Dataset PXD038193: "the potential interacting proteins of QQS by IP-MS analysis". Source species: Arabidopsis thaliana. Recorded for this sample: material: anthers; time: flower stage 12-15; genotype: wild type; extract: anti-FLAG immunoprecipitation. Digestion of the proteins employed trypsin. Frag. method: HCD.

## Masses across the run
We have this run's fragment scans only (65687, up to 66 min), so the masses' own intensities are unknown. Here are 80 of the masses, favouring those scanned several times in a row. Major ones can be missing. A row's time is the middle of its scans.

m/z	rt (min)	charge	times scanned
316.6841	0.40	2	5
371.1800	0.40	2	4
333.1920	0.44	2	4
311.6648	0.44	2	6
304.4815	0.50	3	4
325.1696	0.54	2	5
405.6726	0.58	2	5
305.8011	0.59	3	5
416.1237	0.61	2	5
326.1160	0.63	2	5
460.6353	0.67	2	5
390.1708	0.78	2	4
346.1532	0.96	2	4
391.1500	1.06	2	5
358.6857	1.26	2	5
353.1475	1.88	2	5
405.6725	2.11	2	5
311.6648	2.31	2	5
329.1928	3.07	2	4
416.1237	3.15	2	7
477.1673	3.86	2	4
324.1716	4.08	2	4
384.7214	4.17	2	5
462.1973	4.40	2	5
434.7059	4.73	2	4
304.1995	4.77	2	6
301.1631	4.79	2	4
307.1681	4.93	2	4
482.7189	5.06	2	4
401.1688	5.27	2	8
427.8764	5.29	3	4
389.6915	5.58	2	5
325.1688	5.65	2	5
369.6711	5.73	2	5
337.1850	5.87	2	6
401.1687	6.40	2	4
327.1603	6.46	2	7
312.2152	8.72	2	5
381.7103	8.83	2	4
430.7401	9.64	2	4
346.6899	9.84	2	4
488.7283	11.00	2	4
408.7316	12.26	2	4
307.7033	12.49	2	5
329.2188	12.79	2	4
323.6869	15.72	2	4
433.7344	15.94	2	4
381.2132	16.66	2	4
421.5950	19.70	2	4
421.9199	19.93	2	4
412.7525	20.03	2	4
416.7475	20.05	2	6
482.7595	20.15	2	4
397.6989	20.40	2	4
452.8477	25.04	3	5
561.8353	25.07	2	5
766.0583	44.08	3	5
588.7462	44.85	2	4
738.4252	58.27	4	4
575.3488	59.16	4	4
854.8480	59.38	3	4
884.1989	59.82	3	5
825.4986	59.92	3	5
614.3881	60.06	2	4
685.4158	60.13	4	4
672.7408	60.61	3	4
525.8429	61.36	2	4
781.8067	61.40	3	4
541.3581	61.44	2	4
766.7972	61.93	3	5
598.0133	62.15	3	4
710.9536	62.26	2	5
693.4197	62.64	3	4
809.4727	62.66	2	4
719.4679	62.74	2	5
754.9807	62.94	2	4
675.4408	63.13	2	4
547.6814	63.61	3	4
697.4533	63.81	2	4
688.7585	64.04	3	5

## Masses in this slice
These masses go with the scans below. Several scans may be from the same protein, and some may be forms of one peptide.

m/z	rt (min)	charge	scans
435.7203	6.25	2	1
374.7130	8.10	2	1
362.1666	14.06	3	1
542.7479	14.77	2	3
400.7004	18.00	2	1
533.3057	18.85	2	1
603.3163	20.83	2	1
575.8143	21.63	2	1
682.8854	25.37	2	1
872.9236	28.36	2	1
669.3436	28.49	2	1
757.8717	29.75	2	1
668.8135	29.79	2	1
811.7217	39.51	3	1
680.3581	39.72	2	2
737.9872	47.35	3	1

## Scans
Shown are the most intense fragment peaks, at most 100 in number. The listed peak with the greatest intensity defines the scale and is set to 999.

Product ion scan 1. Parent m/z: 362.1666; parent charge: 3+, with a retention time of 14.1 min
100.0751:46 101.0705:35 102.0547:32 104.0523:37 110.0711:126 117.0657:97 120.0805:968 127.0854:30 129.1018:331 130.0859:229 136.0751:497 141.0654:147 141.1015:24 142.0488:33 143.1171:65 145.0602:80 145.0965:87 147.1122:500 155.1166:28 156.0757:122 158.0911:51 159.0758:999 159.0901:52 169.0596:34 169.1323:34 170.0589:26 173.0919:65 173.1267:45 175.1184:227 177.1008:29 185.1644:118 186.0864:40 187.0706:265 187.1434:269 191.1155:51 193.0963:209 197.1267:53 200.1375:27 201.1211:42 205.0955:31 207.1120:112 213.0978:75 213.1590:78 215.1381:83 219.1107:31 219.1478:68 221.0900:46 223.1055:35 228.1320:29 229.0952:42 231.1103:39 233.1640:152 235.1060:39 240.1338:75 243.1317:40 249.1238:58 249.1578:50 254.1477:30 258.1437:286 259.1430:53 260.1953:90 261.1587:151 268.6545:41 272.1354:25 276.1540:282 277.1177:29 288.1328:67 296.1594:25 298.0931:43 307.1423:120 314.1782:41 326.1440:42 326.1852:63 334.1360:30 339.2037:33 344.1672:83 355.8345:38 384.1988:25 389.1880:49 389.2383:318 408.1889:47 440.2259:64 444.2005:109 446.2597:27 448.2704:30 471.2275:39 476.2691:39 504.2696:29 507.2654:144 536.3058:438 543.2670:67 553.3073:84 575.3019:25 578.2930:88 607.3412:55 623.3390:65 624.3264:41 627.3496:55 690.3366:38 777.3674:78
Annotation:
m/z 147.1122: y1 +K
m/z 307.1423: y2 +C[Carbamidomethyl]
m/z 444.2005: y3 +H
m/z 543.2670: y4 +V
m/z 272.1354: y4++
m/z 690.3366: y5 +F
m/z 777.3674: y6 +S
m/z 389.1880: y6++
m/z 145.0602: b2 +SG
m/z 129.1018: y1-H2O
m/z 130.0859: y1-NH3
m/z 117.0657: a2
m/z 384.1988: int FVH
m/z 110.0711: imm H
m/z 120.0805: imm F
m/z 136.0751: imm Y
Suggested sequence: SGYSFVHC[Carbamidomethyl]K [high]
From: Probable pectinesterase 48 (PME48, Q9LY19) (or a close relative)

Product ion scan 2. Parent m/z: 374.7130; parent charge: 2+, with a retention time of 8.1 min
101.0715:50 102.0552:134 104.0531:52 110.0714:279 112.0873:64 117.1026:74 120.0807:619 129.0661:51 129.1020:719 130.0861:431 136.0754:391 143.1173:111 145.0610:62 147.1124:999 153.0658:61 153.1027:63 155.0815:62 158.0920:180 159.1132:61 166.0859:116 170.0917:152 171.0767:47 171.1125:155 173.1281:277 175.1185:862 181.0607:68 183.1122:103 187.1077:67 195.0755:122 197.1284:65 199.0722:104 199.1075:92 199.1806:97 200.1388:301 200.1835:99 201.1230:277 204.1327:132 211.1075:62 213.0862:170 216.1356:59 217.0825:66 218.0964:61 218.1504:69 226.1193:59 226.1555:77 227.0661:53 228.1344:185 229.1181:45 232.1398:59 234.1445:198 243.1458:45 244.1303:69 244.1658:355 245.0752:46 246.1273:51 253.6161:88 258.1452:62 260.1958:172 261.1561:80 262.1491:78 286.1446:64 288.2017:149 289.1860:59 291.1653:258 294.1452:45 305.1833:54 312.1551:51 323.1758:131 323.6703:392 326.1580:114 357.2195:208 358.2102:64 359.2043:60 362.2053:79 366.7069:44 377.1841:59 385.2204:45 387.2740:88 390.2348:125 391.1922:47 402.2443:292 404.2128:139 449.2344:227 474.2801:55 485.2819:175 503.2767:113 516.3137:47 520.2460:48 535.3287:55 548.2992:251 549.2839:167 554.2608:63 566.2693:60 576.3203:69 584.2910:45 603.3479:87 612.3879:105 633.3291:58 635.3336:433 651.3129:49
Annotation:
m/z 147.1124: y1 +K
m/z 234.1445: y2 +S
m/z 305.1833: y3 +A
m/z 362.2053: y4 +G
m/z 449.2344: y5 +S
m/z 548.2992: y6 +V
m/z 635.3336: y7 +S
m/z 201.1230: b2 +IS
m/z 129.1020: y1-H2O
m/z 130.0861: y1-NH3
m/z 216.1356: y2-H2O
m/z 183.1122: b2-H2O
m/z 173.1281: a2
m/z 226.1193: int VSG-H2O
m/z 244.1303: int VSG
Suggested sequence: ISVSGASK [high]
From: Proteasome subunit beta type-5-A (PBE1, O23717) (or a close relative)

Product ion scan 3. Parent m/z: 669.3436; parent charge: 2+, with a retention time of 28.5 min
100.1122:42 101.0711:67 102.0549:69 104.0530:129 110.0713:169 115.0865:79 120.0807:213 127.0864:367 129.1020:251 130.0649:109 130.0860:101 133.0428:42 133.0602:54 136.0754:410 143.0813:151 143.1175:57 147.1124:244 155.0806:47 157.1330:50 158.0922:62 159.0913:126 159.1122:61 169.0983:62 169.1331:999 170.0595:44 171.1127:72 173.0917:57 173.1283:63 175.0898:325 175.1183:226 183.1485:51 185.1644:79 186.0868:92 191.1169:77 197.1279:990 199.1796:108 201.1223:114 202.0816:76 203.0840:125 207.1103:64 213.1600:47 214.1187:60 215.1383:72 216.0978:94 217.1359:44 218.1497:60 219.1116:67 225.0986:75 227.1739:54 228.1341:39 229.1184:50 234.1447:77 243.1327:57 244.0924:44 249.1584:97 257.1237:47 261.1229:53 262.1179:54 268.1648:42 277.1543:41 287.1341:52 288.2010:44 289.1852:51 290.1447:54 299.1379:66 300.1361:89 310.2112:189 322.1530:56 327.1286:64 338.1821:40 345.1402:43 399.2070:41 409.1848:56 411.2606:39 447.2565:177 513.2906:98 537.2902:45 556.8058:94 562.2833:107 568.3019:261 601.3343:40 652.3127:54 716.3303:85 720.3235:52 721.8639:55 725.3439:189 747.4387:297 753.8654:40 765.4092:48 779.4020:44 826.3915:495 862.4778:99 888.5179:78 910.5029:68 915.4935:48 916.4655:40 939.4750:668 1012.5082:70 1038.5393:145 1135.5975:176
Annotation:
m/z 147.1124: y1 +K
m/z 218.1497: y2 +A
m/z 289.1852: y3 +A
m/z 447.2565: y5 +GT
m/z 562.2833: y6 +D
m/z 725.3439: y7 +Y
m/z 826.3915: y8 +T
m/z 939.4750: y9 +I
m/z 1038.5393: y10 +V
m/z 1135.5975: y11 +P
m/z 568.3019: y11++
m/z 203.0840: b2 +AM
m/z 300.1361: b3 +P
m/z 399.2070: b4 +V
m/z 129.1020: y1-H2O
m/z 130.0860: y1-NH3
m/z 201.1223: y2-NH3
m/z 175.0898: a2
m/z 310.2112: int PVI
m/z 345.1402: int DGTA
m/z 411.2606: int PVIT
m/z 104.0530: imm M
m/z 136.0754: imm Y
Suggested sequence: AMPVITYDGTAAK [high]
From: Probable pectinesterase 48 (PME48, Q9LY19) (or a close relative)

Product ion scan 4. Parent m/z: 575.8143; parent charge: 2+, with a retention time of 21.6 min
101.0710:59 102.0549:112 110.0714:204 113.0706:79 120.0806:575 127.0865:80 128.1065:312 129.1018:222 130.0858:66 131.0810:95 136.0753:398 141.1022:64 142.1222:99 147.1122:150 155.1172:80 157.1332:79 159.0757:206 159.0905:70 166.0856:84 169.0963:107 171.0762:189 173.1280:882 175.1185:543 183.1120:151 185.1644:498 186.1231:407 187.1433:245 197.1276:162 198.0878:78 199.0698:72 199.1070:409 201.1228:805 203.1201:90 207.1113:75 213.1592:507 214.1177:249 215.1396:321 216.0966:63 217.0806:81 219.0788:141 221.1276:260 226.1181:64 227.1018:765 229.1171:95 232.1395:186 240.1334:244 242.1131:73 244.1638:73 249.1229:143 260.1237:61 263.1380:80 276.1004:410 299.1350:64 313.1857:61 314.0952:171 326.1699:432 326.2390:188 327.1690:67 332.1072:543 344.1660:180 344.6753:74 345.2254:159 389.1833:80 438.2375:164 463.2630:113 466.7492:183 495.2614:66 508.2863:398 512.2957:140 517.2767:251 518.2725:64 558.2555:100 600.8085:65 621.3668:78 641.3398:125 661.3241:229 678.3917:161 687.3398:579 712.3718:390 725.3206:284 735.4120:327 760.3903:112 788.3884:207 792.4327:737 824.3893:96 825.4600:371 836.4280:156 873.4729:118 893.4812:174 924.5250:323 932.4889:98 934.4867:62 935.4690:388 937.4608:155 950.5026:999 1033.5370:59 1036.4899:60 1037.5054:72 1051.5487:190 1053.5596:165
Annotation:
m/z 175.1185: y1 +R
m/z 232.1395: y2 +G
m/z 345.2254: y3 +L
m/z 508.2863: y4 +Y
m/z 621.3668: y5 +I
m/z 678.3917: y6 +G
m/z 735.4120: y7 +G
m/z 792.4327: y8 +G
m/z 893.4812: y9 +T
m/z 950.5026: y10 +G
m/z 1051.5487: y11 +T
m/z 201.1228: b2 +VT
m/z 438.2375: y9-H2O++
m/z 932.4889: y10-H2O
m/z 466.7492: y10-H2O++
m/z 1033.5370: y11-H2O
m/z 517.2767: y11-H2O++
m/z 183.1120: b2-H2O
m/z 240.1334: b3-H2O
m/z 788.3884: b9-H2O
m/z 173.1280: a2
m/z 198.0878: int GTG-H2O
m/z 216.0966: int GTG
m/z 242.1131: int TGT-H2O
m/z 260.1237: int TGT
m/z 136.0753: imm Y
Suggested sequence: VTGTGGGIYLGR [high]
From: Probable pectinesterase 48 (PME48, Q9LY19) (or a close relative)

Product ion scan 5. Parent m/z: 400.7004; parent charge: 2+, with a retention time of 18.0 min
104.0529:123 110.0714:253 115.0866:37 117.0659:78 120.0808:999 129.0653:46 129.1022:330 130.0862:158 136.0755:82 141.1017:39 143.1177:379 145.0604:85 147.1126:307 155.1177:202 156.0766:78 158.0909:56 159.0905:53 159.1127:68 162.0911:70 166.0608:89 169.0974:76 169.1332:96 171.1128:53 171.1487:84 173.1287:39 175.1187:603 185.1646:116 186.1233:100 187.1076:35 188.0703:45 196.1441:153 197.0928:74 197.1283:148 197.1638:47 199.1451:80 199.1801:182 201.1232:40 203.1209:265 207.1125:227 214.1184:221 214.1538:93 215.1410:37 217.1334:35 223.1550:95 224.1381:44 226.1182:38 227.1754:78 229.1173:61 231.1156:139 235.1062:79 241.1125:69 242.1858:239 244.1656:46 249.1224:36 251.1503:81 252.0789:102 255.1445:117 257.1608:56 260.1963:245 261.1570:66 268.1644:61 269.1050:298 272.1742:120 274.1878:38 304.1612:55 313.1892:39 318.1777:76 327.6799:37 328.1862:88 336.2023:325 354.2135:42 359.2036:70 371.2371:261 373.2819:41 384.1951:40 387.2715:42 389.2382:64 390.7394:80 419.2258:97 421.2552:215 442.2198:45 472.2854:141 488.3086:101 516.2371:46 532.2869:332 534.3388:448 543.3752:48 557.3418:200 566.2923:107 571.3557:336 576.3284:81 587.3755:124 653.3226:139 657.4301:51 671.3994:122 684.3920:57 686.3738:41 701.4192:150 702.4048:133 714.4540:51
Annotation:
m/z 147.1126: y1 +K
m/z 261.1570: y2 +N
m/z 318.1777: y3 +G
m/z 419.2258: y4 +T
m/z 566.2923: y5 +F
m/z 653.3226: y6 +S
m/z 235.1062: b2 +FS
m/z 129.1022: y1-H2O
m/z 130.0862: y1-NH3
m/z 207.1125: a2
m/z 120.0808: imm F
Suggested sequence: FSFTGNK [fairly high]
From: Methylmalonate-semialdehyde dehydrogenase [acylating], mitochondrial (ALDH6B2, Q0WM29)

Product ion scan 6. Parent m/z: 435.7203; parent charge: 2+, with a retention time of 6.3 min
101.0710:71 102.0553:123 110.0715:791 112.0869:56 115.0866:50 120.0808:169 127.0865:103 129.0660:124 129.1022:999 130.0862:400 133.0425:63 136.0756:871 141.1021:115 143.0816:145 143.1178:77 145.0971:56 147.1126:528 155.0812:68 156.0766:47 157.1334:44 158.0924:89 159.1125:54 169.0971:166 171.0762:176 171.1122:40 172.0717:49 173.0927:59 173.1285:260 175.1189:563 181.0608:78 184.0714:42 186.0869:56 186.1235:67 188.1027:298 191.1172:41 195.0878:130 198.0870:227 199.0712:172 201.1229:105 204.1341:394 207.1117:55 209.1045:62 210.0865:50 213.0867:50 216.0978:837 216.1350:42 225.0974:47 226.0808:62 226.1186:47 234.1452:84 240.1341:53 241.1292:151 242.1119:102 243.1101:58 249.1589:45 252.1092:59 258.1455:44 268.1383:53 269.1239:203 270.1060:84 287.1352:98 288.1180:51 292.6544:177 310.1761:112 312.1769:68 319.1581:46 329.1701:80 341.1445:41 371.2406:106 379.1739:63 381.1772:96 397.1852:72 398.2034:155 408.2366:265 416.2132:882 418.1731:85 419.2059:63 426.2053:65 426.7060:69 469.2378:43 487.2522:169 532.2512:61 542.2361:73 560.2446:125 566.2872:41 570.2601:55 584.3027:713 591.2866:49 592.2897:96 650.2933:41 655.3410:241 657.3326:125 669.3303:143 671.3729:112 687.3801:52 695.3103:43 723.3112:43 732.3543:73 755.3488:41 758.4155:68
Annotation:
m/z 147.1126: y1 +K
m/z 204.1341: y2 +G
m/z 319.1581: y3 +D
m/z 416.2132: y4 +P
m/z 487.2522: y5 +A
m/z 584.3027: y6 +P
m/z 292.6544: y6++
m/z 655.3410: y7 +A
m/z 216.0978: b2 +NT
m/z 287.1352: b3 +A
m/z 129.1022: y1-H2O
m/z 130.0862: y1-NH3
m/z 186.1235: y2-H2O
m/z 398.2034: y4-H2O
m/z 469.2378: y5-H2O
m/z 566.2872: y6-H2O
m/z 198.0870: b2-H2O
m/z 199.0712: b2-NH3
m/z 269.1239: b3-H2O
m/z 270.1060: b3-NH3
m/z 188.1027: a2
m/z 240.1341: int APA
m/z 341.1445: int APDG
m/z 381.1772: int PAPD
Suggested sequence: NTAPAPDGK [high]
From: Probable pectinesterase 48 (PME48, Q9LY19) (or a close relative)

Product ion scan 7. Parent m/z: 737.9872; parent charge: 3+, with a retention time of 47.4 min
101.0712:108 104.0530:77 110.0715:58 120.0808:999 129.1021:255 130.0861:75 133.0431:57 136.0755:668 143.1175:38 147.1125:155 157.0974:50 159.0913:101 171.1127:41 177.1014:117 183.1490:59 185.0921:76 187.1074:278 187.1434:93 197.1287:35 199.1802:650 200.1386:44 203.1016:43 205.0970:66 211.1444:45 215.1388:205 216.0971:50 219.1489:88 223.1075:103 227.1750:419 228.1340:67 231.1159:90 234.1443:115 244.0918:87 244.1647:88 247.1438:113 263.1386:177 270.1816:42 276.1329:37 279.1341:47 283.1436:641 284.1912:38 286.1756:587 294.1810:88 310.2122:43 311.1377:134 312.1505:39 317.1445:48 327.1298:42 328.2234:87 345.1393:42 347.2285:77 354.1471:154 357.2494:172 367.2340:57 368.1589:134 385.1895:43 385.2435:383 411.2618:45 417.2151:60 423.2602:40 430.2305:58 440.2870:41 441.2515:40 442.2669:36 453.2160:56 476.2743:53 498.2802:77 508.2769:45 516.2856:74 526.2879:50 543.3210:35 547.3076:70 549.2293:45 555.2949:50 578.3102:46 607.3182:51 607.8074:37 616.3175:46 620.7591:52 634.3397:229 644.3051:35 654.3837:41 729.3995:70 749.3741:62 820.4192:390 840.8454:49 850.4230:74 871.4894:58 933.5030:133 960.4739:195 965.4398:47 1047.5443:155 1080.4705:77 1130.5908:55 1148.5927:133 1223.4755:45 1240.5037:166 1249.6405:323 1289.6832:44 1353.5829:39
Annotation:
m/z 147.1125: y1 +K
m/z 294.1810: y2 +F
m/z 441.2515: y3 +F
m/z 578.3102: y4 +H
m/z 749.3741: y6 +GN
m/z 850.4230: y7 +T
m/z 965.4398: y8 +D
m/z 1080.4705: y9 +D
m/z 1240.5037: y10 +C[Carbamidomethyl]
m/z 620.7591: y10++
m/z 1353.5829: y11 +I
m/z 311.1377: b2 +FY
m/z 368.1589: b3 +G
m/z 129.1021: y1-H2O
m/z 130.0861: y1-NH3
m/z 1223.4755: y10-NH3
m/z 840.8454: y14-NH3++
m/z 283.1436: a2
m/z 327.1298: int QDT-H2O
m/z 345.1393: int QDT
m/z 101.0712: imm Q
m/z 110.0715: imm H
m/z 120.0808: imm F
m/z 133.0431: imm C(cam)
m/z 136.0755: imm Y
Suggested sequence: FYGFQDTIC[Carbamidomethyl]DDTGNHFFK [high]
From: Probable pectinesterase 48 (PME48, Q9LY19) (or a close relative)
Probably mixed in: ILTTNLWSAELSK, 2+, precursor 738.42. Ions: b2 227.1750, y2 234.1443, b3 328.2234, y3 347.2285, y4 476.2743, y5 547.3076, y6 634.3397, y7 820.4192, y8 933.5030, y9 1047.5443, y10 1148.5927, y11 1249.6405

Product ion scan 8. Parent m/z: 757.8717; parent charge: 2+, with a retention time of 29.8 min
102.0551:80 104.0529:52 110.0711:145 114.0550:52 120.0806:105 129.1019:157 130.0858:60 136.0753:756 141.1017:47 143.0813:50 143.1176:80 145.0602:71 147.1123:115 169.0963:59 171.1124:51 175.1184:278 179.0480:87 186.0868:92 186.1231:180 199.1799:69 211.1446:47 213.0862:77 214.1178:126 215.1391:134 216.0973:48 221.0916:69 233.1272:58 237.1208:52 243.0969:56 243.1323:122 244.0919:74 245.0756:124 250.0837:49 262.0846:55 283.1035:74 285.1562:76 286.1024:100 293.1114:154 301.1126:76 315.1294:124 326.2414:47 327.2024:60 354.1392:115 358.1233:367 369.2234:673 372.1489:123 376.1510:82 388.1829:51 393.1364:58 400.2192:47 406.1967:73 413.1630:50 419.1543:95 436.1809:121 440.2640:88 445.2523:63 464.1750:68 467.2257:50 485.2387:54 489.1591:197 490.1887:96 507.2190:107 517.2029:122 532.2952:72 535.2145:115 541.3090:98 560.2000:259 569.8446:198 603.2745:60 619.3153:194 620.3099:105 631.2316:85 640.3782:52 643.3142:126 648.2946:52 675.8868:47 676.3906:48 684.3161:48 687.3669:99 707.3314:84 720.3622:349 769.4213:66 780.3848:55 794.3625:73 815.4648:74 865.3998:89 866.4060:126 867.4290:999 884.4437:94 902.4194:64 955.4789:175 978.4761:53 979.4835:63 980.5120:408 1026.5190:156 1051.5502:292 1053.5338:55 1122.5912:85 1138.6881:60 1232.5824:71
Annotation:
m/z 175.1184: y1 +R
m/z 445.2523: y5
m/z 619.3153: y7 +SS
m/z 720.3622: y8 +T
m/z 867.4290: y9 +F
m/z 980.5120: y10 +I
m/z 1051.5502: y11 +A
m/z 1122.5912: y12 +A
m/z 221.0916: b2 +YG
m/z 393.1364: b4 +N[Deamidated]G
m/z 464.1750: b5 +A
m/z 535.2145: b6 +A
m/z 648.2946: b7 +I
m/z 517.2029: b6-H2O
m/z 436.1809: a5
m/z 507.2190: a6
m/z 214.1178: int AAA
m/z 216.0973: int SGA
m/z 244.0919: int N[Deamidated]GA
m/z 301.1126: int GN[Deamidated]GA
m/z 315.1294: int N[Deamidated]GAA
m/z 120.0806: imm F
m/z 136.0753: imm Y
Suggested sequence: YGN[Deamidated]GAAIFTSSGAAAR [fairly high]
From: Methylmalonate-semialdehyde dehydrogenase [acylating], mitochondrial (ALDH6B2, Q0WM29)

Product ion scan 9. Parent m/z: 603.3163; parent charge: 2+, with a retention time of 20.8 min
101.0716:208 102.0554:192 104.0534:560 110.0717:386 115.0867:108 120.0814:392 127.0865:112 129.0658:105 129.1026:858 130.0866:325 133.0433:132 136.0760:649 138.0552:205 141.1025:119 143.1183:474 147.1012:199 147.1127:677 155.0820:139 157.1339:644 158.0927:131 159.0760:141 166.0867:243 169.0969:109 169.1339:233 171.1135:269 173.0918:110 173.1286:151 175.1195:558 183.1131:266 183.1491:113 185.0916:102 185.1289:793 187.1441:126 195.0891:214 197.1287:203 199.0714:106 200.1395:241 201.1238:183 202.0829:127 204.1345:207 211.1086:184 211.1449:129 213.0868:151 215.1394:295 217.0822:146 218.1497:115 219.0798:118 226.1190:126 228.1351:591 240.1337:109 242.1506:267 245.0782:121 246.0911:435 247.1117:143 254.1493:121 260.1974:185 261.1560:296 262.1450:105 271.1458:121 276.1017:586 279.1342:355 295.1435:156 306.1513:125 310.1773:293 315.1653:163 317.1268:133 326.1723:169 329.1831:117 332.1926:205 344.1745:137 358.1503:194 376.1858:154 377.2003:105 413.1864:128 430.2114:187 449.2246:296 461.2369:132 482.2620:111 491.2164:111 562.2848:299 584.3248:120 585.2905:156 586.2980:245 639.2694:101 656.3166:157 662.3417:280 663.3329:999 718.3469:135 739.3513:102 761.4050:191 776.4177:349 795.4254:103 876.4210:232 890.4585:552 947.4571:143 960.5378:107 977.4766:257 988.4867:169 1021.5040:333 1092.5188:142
Annotation:
m/z 147.1127: y1 +K
m/z 204.1345: y2 +G
m/z 332.1926: y3 +Q
m/z 461.2369: y4 +E
m/z 562.2848: y5 +T
m/z 663.3329: y6 +T
m/z 776.4177: y7 +I
m/z 890.4585: y8 +N
m/z 1021.5040: y9 +M
m/z 185.1289: b2 +LA
m/z 430.2114: b4 +MN
m/z 129.1026: y1-H2O
m/z 130.0866: y1-NH3
m/z 315.1653: y3-NH3
m/z 413.1864: b4-NH3
m/z 157.1339: a2
m/z 317.1268: int AMN
m/z 329.1831: int NIT
m/z 101.0716: imm Q
m/z 102.0554: imm E
m/z 104.0534: imm M
Suggested sequence: LAMNITTEQGK [high]
From: Methylmalonate-semialdehyde dehydrogenase [acylating], mitochondrial (ALDH6B2, Q0WM29)

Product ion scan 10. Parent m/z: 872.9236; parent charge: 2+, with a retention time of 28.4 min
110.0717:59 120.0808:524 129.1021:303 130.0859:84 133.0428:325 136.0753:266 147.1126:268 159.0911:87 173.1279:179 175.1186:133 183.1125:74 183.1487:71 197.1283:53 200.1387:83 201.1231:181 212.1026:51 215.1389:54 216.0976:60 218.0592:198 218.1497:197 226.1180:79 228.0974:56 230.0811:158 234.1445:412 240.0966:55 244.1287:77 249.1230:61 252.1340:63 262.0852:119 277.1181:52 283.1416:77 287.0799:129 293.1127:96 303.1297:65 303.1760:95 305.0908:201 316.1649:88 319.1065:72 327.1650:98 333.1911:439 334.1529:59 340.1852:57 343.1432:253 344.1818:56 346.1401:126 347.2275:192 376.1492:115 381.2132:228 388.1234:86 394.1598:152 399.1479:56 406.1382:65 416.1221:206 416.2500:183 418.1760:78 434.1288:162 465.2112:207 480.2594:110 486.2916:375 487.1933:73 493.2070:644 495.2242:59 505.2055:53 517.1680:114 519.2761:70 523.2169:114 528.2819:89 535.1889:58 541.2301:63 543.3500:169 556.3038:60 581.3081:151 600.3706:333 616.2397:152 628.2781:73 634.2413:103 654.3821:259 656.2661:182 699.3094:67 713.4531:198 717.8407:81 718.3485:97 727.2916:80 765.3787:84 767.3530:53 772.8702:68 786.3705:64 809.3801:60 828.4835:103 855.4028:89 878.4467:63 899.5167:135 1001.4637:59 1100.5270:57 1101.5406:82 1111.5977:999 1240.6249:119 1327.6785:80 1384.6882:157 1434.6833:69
Annotation:
m/z 147.1126: y1 +K
m/z 234.1445: y2 +S
m/z 347.2275: y3 +I
m/z 543.3500: y5 +PV
m/z 600.3706: y6 +G
m/z 713.4531: y7 +L
m/z 828.4835: y8 +D
m/z 899.5167: y9 +A
m/z 1111.5977: y11 +PD
m/z 556.3038: y11++
m/z 1240.6249: y12 +E
m/z 1327.6785: y13 +S
m/z 1384.6882: y14 +G
m/z 772.8702: y15++ +C[Carbamidomethyl]
m/z 201.1231: b2 +VT
m/z 418.1760: b4 +C[Carbamidomethyl]G
m/z 505.2055: b5 +S
m/z 634.2413: b6 +E
m/z 129.1021: y1-H2O
m/z 130.0859: y1-NH3
m/z 183.1125: b2-H2O
m/z 343.1432: b3-H2O
m/z 487.1933: b5-H2O
m/z 616.2397: b6-H2O
m/z 173.1279: a2
m/z 287.0799: int C[Carbamidomethyl]GS-H2O
m/z 305.0908: int C[Carbamidomethyl]GS
m/z 319.1065: int TC[Carbamidomethyl]G
m/z 399.1479: int PDAD
m/z 406.1382: int TC[Carbamidomethyl]GS
m/z 133.0428: imm C(cam)
Suggested sequence: VTC[Carbamidomethyl]GSEPDADLGPVISK [high]
From: Methylmalonate-semialdehyde dehydrogenase [acylating], mitochondrial (ALDH6B2, Q0WM29)

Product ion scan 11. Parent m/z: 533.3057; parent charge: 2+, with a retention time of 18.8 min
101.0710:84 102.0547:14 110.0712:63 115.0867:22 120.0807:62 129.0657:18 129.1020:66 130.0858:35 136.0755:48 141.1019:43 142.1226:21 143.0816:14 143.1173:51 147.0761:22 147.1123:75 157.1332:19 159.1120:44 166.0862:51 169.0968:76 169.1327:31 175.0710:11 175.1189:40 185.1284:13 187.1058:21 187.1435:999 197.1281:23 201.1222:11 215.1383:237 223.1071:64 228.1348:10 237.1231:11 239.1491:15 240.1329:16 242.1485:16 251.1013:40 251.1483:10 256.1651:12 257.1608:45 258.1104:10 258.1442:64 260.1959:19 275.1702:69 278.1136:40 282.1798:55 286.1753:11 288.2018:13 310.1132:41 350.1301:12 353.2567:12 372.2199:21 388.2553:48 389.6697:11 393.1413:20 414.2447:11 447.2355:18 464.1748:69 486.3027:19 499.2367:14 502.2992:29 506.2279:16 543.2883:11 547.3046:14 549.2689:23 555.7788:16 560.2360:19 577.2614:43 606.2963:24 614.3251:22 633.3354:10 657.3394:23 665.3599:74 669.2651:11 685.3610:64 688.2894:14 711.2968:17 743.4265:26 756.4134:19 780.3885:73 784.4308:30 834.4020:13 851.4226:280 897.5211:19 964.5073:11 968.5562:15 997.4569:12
Annotation:
m/z 175.1189: y1 +R
m/z 414.2447: y4 +AAP
m/z 543.2883: y5 +E
m/z 614.3251: y6 +A
m/z 685.3610: y7 +A
m/z 784.4308: y8 +V
m/z 897.5211: y9 +L
m/z 968.5562: y10 +A
m/z 169.0968: b2 +PA
m/z 282.1798: b3 +L
m/z 141.1019: a2
m/z 102.0547: imm E
Suggested sequence: PALVAAEAAPR [fairly high]
From: Probable pectinesterase 48 (PME48, Q9LY19) (or a close relative)

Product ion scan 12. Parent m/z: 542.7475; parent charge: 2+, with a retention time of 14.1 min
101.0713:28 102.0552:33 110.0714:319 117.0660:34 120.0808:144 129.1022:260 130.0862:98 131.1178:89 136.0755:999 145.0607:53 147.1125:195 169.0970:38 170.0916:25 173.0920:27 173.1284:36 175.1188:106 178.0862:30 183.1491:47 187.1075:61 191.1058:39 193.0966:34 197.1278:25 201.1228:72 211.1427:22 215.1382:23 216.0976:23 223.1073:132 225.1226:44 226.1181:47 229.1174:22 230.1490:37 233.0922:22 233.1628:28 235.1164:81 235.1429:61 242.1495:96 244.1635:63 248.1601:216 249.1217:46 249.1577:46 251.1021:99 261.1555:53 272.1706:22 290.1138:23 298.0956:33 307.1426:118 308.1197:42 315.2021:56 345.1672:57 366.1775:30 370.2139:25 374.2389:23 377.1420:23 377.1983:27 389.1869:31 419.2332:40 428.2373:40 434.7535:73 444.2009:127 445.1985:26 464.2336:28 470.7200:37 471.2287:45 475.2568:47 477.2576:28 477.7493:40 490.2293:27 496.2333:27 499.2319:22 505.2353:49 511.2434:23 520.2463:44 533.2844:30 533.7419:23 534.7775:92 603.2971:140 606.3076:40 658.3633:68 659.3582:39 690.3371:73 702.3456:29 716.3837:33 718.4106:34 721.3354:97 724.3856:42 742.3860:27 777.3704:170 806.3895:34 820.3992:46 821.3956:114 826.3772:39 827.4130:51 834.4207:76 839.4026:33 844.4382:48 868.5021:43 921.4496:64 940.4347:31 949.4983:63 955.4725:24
The same neutral mass as scan 1, at another charge and at about the same time. Shared peaks include that scan's b2, y1, y2, y3, y5, y6 and y6++.
Annotation:
m/z 147.1125: y1 +K
m/z 307.1426: y2 +C[Carbamidomethyl]
m/z 444.2009: y3 +H
m/z 690.3371: y5 +FV
m/z 777.3704: y6 +S
m/z 389.1869: y6++
m/z 940.4347: y7 +Y
m/z 470.7200: y7++
m/z 499.2319: y8++ +G
m/z 145.0607: b2 +SG
m/z 308.1197: b3 +Y
m/z 129.1022: y1-H2O
m/z 130.0862: y1-NH3
m/z 490.2293: y8-H2O++
m/z 290.1138: b3-H2O
m/z 377.1420: b4-H2O
m/z 117.0660: a2
m/z 533.7419: p-H2O++
m/z 110.0714: imm H
m/z 120.0808: imm F
m/z 136.0755: imm Y
Suggested sequence: SGYSFVHC[Carbamidomethyl]K [high]
From: Probable pectinesterase 48 (PME48, Q9LY19) (or a close relative)
Probably mixed in: YSIDESAATK, 2+, precursor 542.76. Ions: y2 248.1601, b2 251.1021, y6 606.3076, y7 721.3354, y8 834.4207, y9 921.4496

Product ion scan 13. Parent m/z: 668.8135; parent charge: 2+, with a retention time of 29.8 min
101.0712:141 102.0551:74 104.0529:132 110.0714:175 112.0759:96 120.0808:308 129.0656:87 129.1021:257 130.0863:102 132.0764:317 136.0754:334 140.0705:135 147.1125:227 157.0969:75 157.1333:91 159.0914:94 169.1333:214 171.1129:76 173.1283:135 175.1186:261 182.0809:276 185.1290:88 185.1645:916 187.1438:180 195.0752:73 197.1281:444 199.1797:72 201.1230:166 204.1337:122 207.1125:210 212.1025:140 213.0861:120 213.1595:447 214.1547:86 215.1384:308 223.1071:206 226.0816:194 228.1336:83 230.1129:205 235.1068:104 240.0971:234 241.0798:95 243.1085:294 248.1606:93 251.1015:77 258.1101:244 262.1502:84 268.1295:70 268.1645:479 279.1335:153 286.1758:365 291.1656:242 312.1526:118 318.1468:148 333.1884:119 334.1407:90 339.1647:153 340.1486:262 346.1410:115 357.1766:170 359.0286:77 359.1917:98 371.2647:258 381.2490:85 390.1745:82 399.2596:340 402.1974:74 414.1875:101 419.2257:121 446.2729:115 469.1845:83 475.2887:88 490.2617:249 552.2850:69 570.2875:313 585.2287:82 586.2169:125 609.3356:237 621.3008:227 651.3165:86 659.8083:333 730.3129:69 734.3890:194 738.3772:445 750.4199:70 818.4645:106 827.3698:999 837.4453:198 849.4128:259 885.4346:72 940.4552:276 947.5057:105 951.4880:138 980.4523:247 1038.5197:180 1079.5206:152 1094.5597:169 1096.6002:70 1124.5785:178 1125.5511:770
Annotation:
m/z 147.1125: y1 +K
m/z 204.1337: y2 +G
m/z 291.1656: y3 +S
m/z 419.2257: y4 +Q
m/z 490.2617: y5 +A
m/z 621.3008: y6 +M
m/z 734.3890: y7 +L
m/z 849.4128: y8 +D
m/z 980.4523: y9 +M
m/z 1079.5206: y10 +V
m/z 258.1101: b2 +QE
m/z 357.1766: b3 +V
m/z 129.1021: y1-H2O
m/z 130.0863: y1-NH3
m/z 402.1974: y4-NH3
m/z 240.0971: b2-H2O
m/z 241.0798: b2-NH3
m/z 339.1647: b3-H2O
m/z 340.1486: b3-NH3
m/z 585.2287: b5-H2O
m/z 586.2169: b5-NH3
m/z 101.0712: a1
m/z 230.1129: a2
m/z 659.8083: p-H2O++
m/z 346.1410: int VMD
m/z 102.0551: imm E
m/z 104.0529: imm M
Suggested sequence: QEVMDLMAQSGK [high]
From: hypothetical protein (AT9943_LOCUS8909, A0A7G2EFF7)
Probably mixed in: VLSSNVEYLASR, 2+, precursor 669.36. Ions: y1 175.1186, b2 213.1595, y2 262.1502, y3 333.1884, y4 446.2729, y5 609.3356, y6 738.3772, y7 837.4453, y8 951.4880, y9 1038.5197, y10 1125.5511

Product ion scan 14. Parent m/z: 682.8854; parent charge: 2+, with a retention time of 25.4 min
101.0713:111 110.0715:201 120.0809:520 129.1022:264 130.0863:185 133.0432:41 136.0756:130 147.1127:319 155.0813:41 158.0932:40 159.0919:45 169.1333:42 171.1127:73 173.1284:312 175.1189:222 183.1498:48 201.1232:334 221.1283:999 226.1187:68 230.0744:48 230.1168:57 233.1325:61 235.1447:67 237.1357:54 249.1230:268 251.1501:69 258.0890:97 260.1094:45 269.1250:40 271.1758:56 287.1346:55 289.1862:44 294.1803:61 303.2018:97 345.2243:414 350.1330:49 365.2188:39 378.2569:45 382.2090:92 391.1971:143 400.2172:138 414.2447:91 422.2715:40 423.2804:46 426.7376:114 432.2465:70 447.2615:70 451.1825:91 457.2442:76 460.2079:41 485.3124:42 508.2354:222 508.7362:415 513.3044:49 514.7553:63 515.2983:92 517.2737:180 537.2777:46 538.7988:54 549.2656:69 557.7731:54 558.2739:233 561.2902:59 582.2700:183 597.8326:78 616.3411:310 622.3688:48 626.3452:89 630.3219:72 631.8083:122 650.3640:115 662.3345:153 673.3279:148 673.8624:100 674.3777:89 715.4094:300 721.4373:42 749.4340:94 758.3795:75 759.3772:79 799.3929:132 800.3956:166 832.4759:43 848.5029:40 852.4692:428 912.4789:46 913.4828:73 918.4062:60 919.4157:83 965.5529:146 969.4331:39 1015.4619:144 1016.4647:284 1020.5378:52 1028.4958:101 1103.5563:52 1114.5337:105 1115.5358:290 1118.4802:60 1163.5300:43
Annotation:
m/z 175.1189: y1 +R
m/z 345.2243: y3 +GI
m/z 517.2737: y5 +GD
m/z 616.3411: y6 +V
m/z 715.4094: y7 +V
m/z 852.4692: y8 +H
m/z 426.7376: y8++
m/z 965.5529: y9 +L
m/z 597.8326: y11++ +TQ
m/z 626.3452: y12++ +G
m/z 171.1127: b2 +LG
m/z 400.2172: b4 +TQ
m/z 513.3044: b5 +L
m/z 650.3640: b6 +H
m/z 749.4340: b7 +V
m/z 848.5029: b8 +V
m/z 1020.5378: b10 +GD
m/z 158.0932: y1-NH3
m/z 271.1758: y2-NH3
m/z 538.7988: y10-NH3++
m/z 382.2090: b4-H2O
m/z 622.3688: a6
m/z 721.4373: a7
m/z 674.3777: p-NH3++
m/z 269.1250: int GTQ-H2O
m/z 287.1346: int GTQ
m/z 101.0713: imm Q
m/z 110.0715: imm H
Suggested sequence: LGTQLHVVGDGIR [high]
From: Probable pectinesterase 48 (PME48, Q9LY19) (or a close relative)

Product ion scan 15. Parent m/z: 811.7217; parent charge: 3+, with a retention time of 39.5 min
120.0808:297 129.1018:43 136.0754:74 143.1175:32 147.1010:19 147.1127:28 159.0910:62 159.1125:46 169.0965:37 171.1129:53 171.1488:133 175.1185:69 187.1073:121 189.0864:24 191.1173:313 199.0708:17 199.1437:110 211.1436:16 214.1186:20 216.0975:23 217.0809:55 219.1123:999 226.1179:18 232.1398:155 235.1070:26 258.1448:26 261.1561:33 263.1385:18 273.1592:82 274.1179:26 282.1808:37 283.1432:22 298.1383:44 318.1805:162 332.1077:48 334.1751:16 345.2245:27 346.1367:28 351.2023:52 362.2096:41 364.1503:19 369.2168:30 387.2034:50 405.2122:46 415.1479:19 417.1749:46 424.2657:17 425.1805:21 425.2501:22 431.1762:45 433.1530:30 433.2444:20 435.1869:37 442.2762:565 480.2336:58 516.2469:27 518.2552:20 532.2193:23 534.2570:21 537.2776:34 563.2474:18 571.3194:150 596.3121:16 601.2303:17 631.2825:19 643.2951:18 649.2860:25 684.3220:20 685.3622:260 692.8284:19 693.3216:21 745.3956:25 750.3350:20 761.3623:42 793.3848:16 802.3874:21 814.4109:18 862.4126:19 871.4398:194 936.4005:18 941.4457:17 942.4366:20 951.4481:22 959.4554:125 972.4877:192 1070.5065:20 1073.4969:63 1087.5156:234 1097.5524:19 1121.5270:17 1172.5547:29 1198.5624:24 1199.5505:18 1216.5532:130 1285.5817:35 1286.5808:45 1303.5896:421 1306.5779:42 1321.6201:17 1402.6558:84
Annotation:
m/z 147.1127: y1 +K
m/z 261.1561: y2 +N
m/z 518.2552: y4 +QE
m/z 761.3623: y6 +GW
m/z 862.4126: y7 +T
m/z 959.4554: y8 +P
m/z 480.2336: y8++
m/z 1073.4969: y9 +N
m/z 1172.5547: y10 +V
m/z 199.1437: b2 +VV
m/z 362.2096: b3 +Y
m/z 433.2444: b4 +A
m/z 596.3121: b5 +Y
m/z 129.1018: y1-H2O
m/z 941.4457: y8-H2O
m/z 942.4366: y8-NH3
m/z 171.1488: a2
m/z 136.0754: imm Y
m/z 159.0910: imm W
Suggested sequence: VVYAYTEM[Oxidation]TSVVNPTGWQENK via the M+1 peak [fairly high]
From: Probable pectinesterase 48 (PME48, Q9LY19) (or a close relative)

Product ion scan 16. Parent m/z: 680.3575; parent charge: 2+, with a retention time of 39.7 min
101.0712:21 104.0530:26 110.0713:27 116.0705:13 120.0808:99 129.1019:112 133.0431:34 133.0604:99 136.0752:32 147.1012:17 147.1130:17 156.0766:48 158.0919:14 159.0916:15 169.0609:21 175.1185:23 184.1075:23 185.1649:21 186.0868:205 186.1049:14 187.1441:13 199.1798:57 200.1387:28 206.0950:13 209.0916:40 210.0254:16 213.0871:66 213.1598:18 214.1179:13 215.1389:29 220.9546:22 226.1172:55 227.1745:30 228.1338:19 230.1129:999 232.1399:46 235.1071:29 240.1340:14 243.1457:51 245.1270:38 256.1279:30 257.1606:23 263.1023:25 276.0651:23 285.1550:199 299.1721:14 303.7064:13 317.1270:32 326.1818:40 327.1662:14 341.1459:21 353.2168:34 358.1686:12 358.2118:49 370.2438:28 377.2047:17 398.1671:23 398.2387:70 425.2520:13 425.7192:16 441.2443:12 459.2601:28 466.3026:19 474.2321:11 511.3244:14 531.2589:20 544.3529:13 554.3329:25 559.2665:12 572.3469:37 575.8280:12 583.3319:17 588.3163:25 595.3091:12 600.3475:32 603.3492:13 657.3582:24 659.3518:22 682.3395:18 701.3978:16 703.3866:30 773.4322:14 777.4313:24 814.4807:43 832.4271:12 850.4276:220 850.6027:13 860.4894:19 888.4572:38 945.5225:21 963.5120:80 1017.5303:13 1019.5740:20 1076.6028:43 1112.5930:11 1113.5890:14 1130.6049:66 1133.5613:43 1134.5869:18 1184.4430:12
Annotation:
m/z 133.0604: y1 +N
m/z 230.1129: y2 +P
m/z 358.1686: y3 +Q
m/z 243.1457: b2 +NK
m/z 600.3475: b5 +PFI
m/z 701.3978: b6 +T
m/z 814.4807: b7 +L
m/z 945.5225: b8 +M
m/z 1130.6049: b10 +GQ
m/z 213.0871: y2-NH3
m/z 341.1459: y3-NH3
m/z 398.1671: y4-NH3
m/z 226.1172: b2-NH3
m/z 1112.5930: b10-H2O
m/z 317.1270: int MGQ
m/z 358.2118: int PFI
m/z 459.2601: int PFIT
m/z 572.3469: int PFITL
m/z 703.3866: int PFITLM
m/z 101.0712: imm Q
m/z 104.0530: imm M
m/z 120.0808: imm F
m/z 1113.5890: b10-H2O M+1
Suggested sequence: NKPFITLMGQPN [high]
From: Probable pectinesterase 48 (PME48, Q9LY19) (or a close relative)

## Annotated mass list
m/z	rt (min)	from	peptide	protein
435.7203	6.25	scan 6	NTAPAPDGK	PME48 (or a close relative)
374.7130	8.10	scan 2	ISVSGASK	PBE1 (or a close relative)
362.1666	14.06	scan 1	SGYSFVHC[Carbamidomethyl]K	PME48 (or a close relative)
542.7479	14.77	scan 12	SGYSFVHC[Carbamidomethyl]K	PME48 (or a close relative)
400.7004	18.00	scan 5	FSFTGNK	ALDH6B2
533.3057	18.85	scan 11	PALVAAEAAPR	PME48 (or a close relative)
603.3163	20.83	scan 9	LAMNITTEQGK	ALDH6B2
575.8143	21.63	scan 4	VTGTGGGIYLGR	PME48 (or a close relative)
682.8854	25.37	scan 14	LGTQLHVVGDGIR	PME48 (or a close relative)
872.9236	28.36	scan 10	VTC[Carbamidomethyl]GSEPDADLGPVISK	ALDH6B2
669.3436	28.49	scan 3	AMPVITYDGTAAK	PME48 (or a close relative)
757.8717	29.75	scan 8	YGN[Deamidated]GAAIFTSSGAAAR	ALDH6B2
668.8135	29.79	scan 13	QEVMDLMAQSGK	hypothetical protein (A0A7G2EFF7)
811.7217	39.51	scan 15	VVYAYTEM[Oxidation]TSVVNPTGWQENK via the M+1 peak	PME48 (or a close relative)
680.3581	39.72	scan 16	NKPFITLMGQPN	PME48 (or a close relative)
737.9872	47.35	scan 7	FYGFQDTIC[Carbamidomethyl]DDTGNHFFK	PME48 (or a close relative)

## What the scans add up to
- Scans 1, 3, 4, 6, 7, 11, 12, 14, 15 and 16: 9 peptides of Probable pectinesterase 48 (PME48, Q9LY19). These scans cover residues 55-65, 112-136, 161-169, 192-209, 229-241, 255-275 and 283-303 of its 361 residues. Each could also come from a close relative.
- Scans 5, 8, 9 and 10: 4 peptides of Methylmalonate-semialdehyde dehydrogenase [acylating], mitochondrial (ALDH6B2, Q0WM29). These scans cover residues 193-203, 419-435, 517-532 and 556-562 of its 607 residues.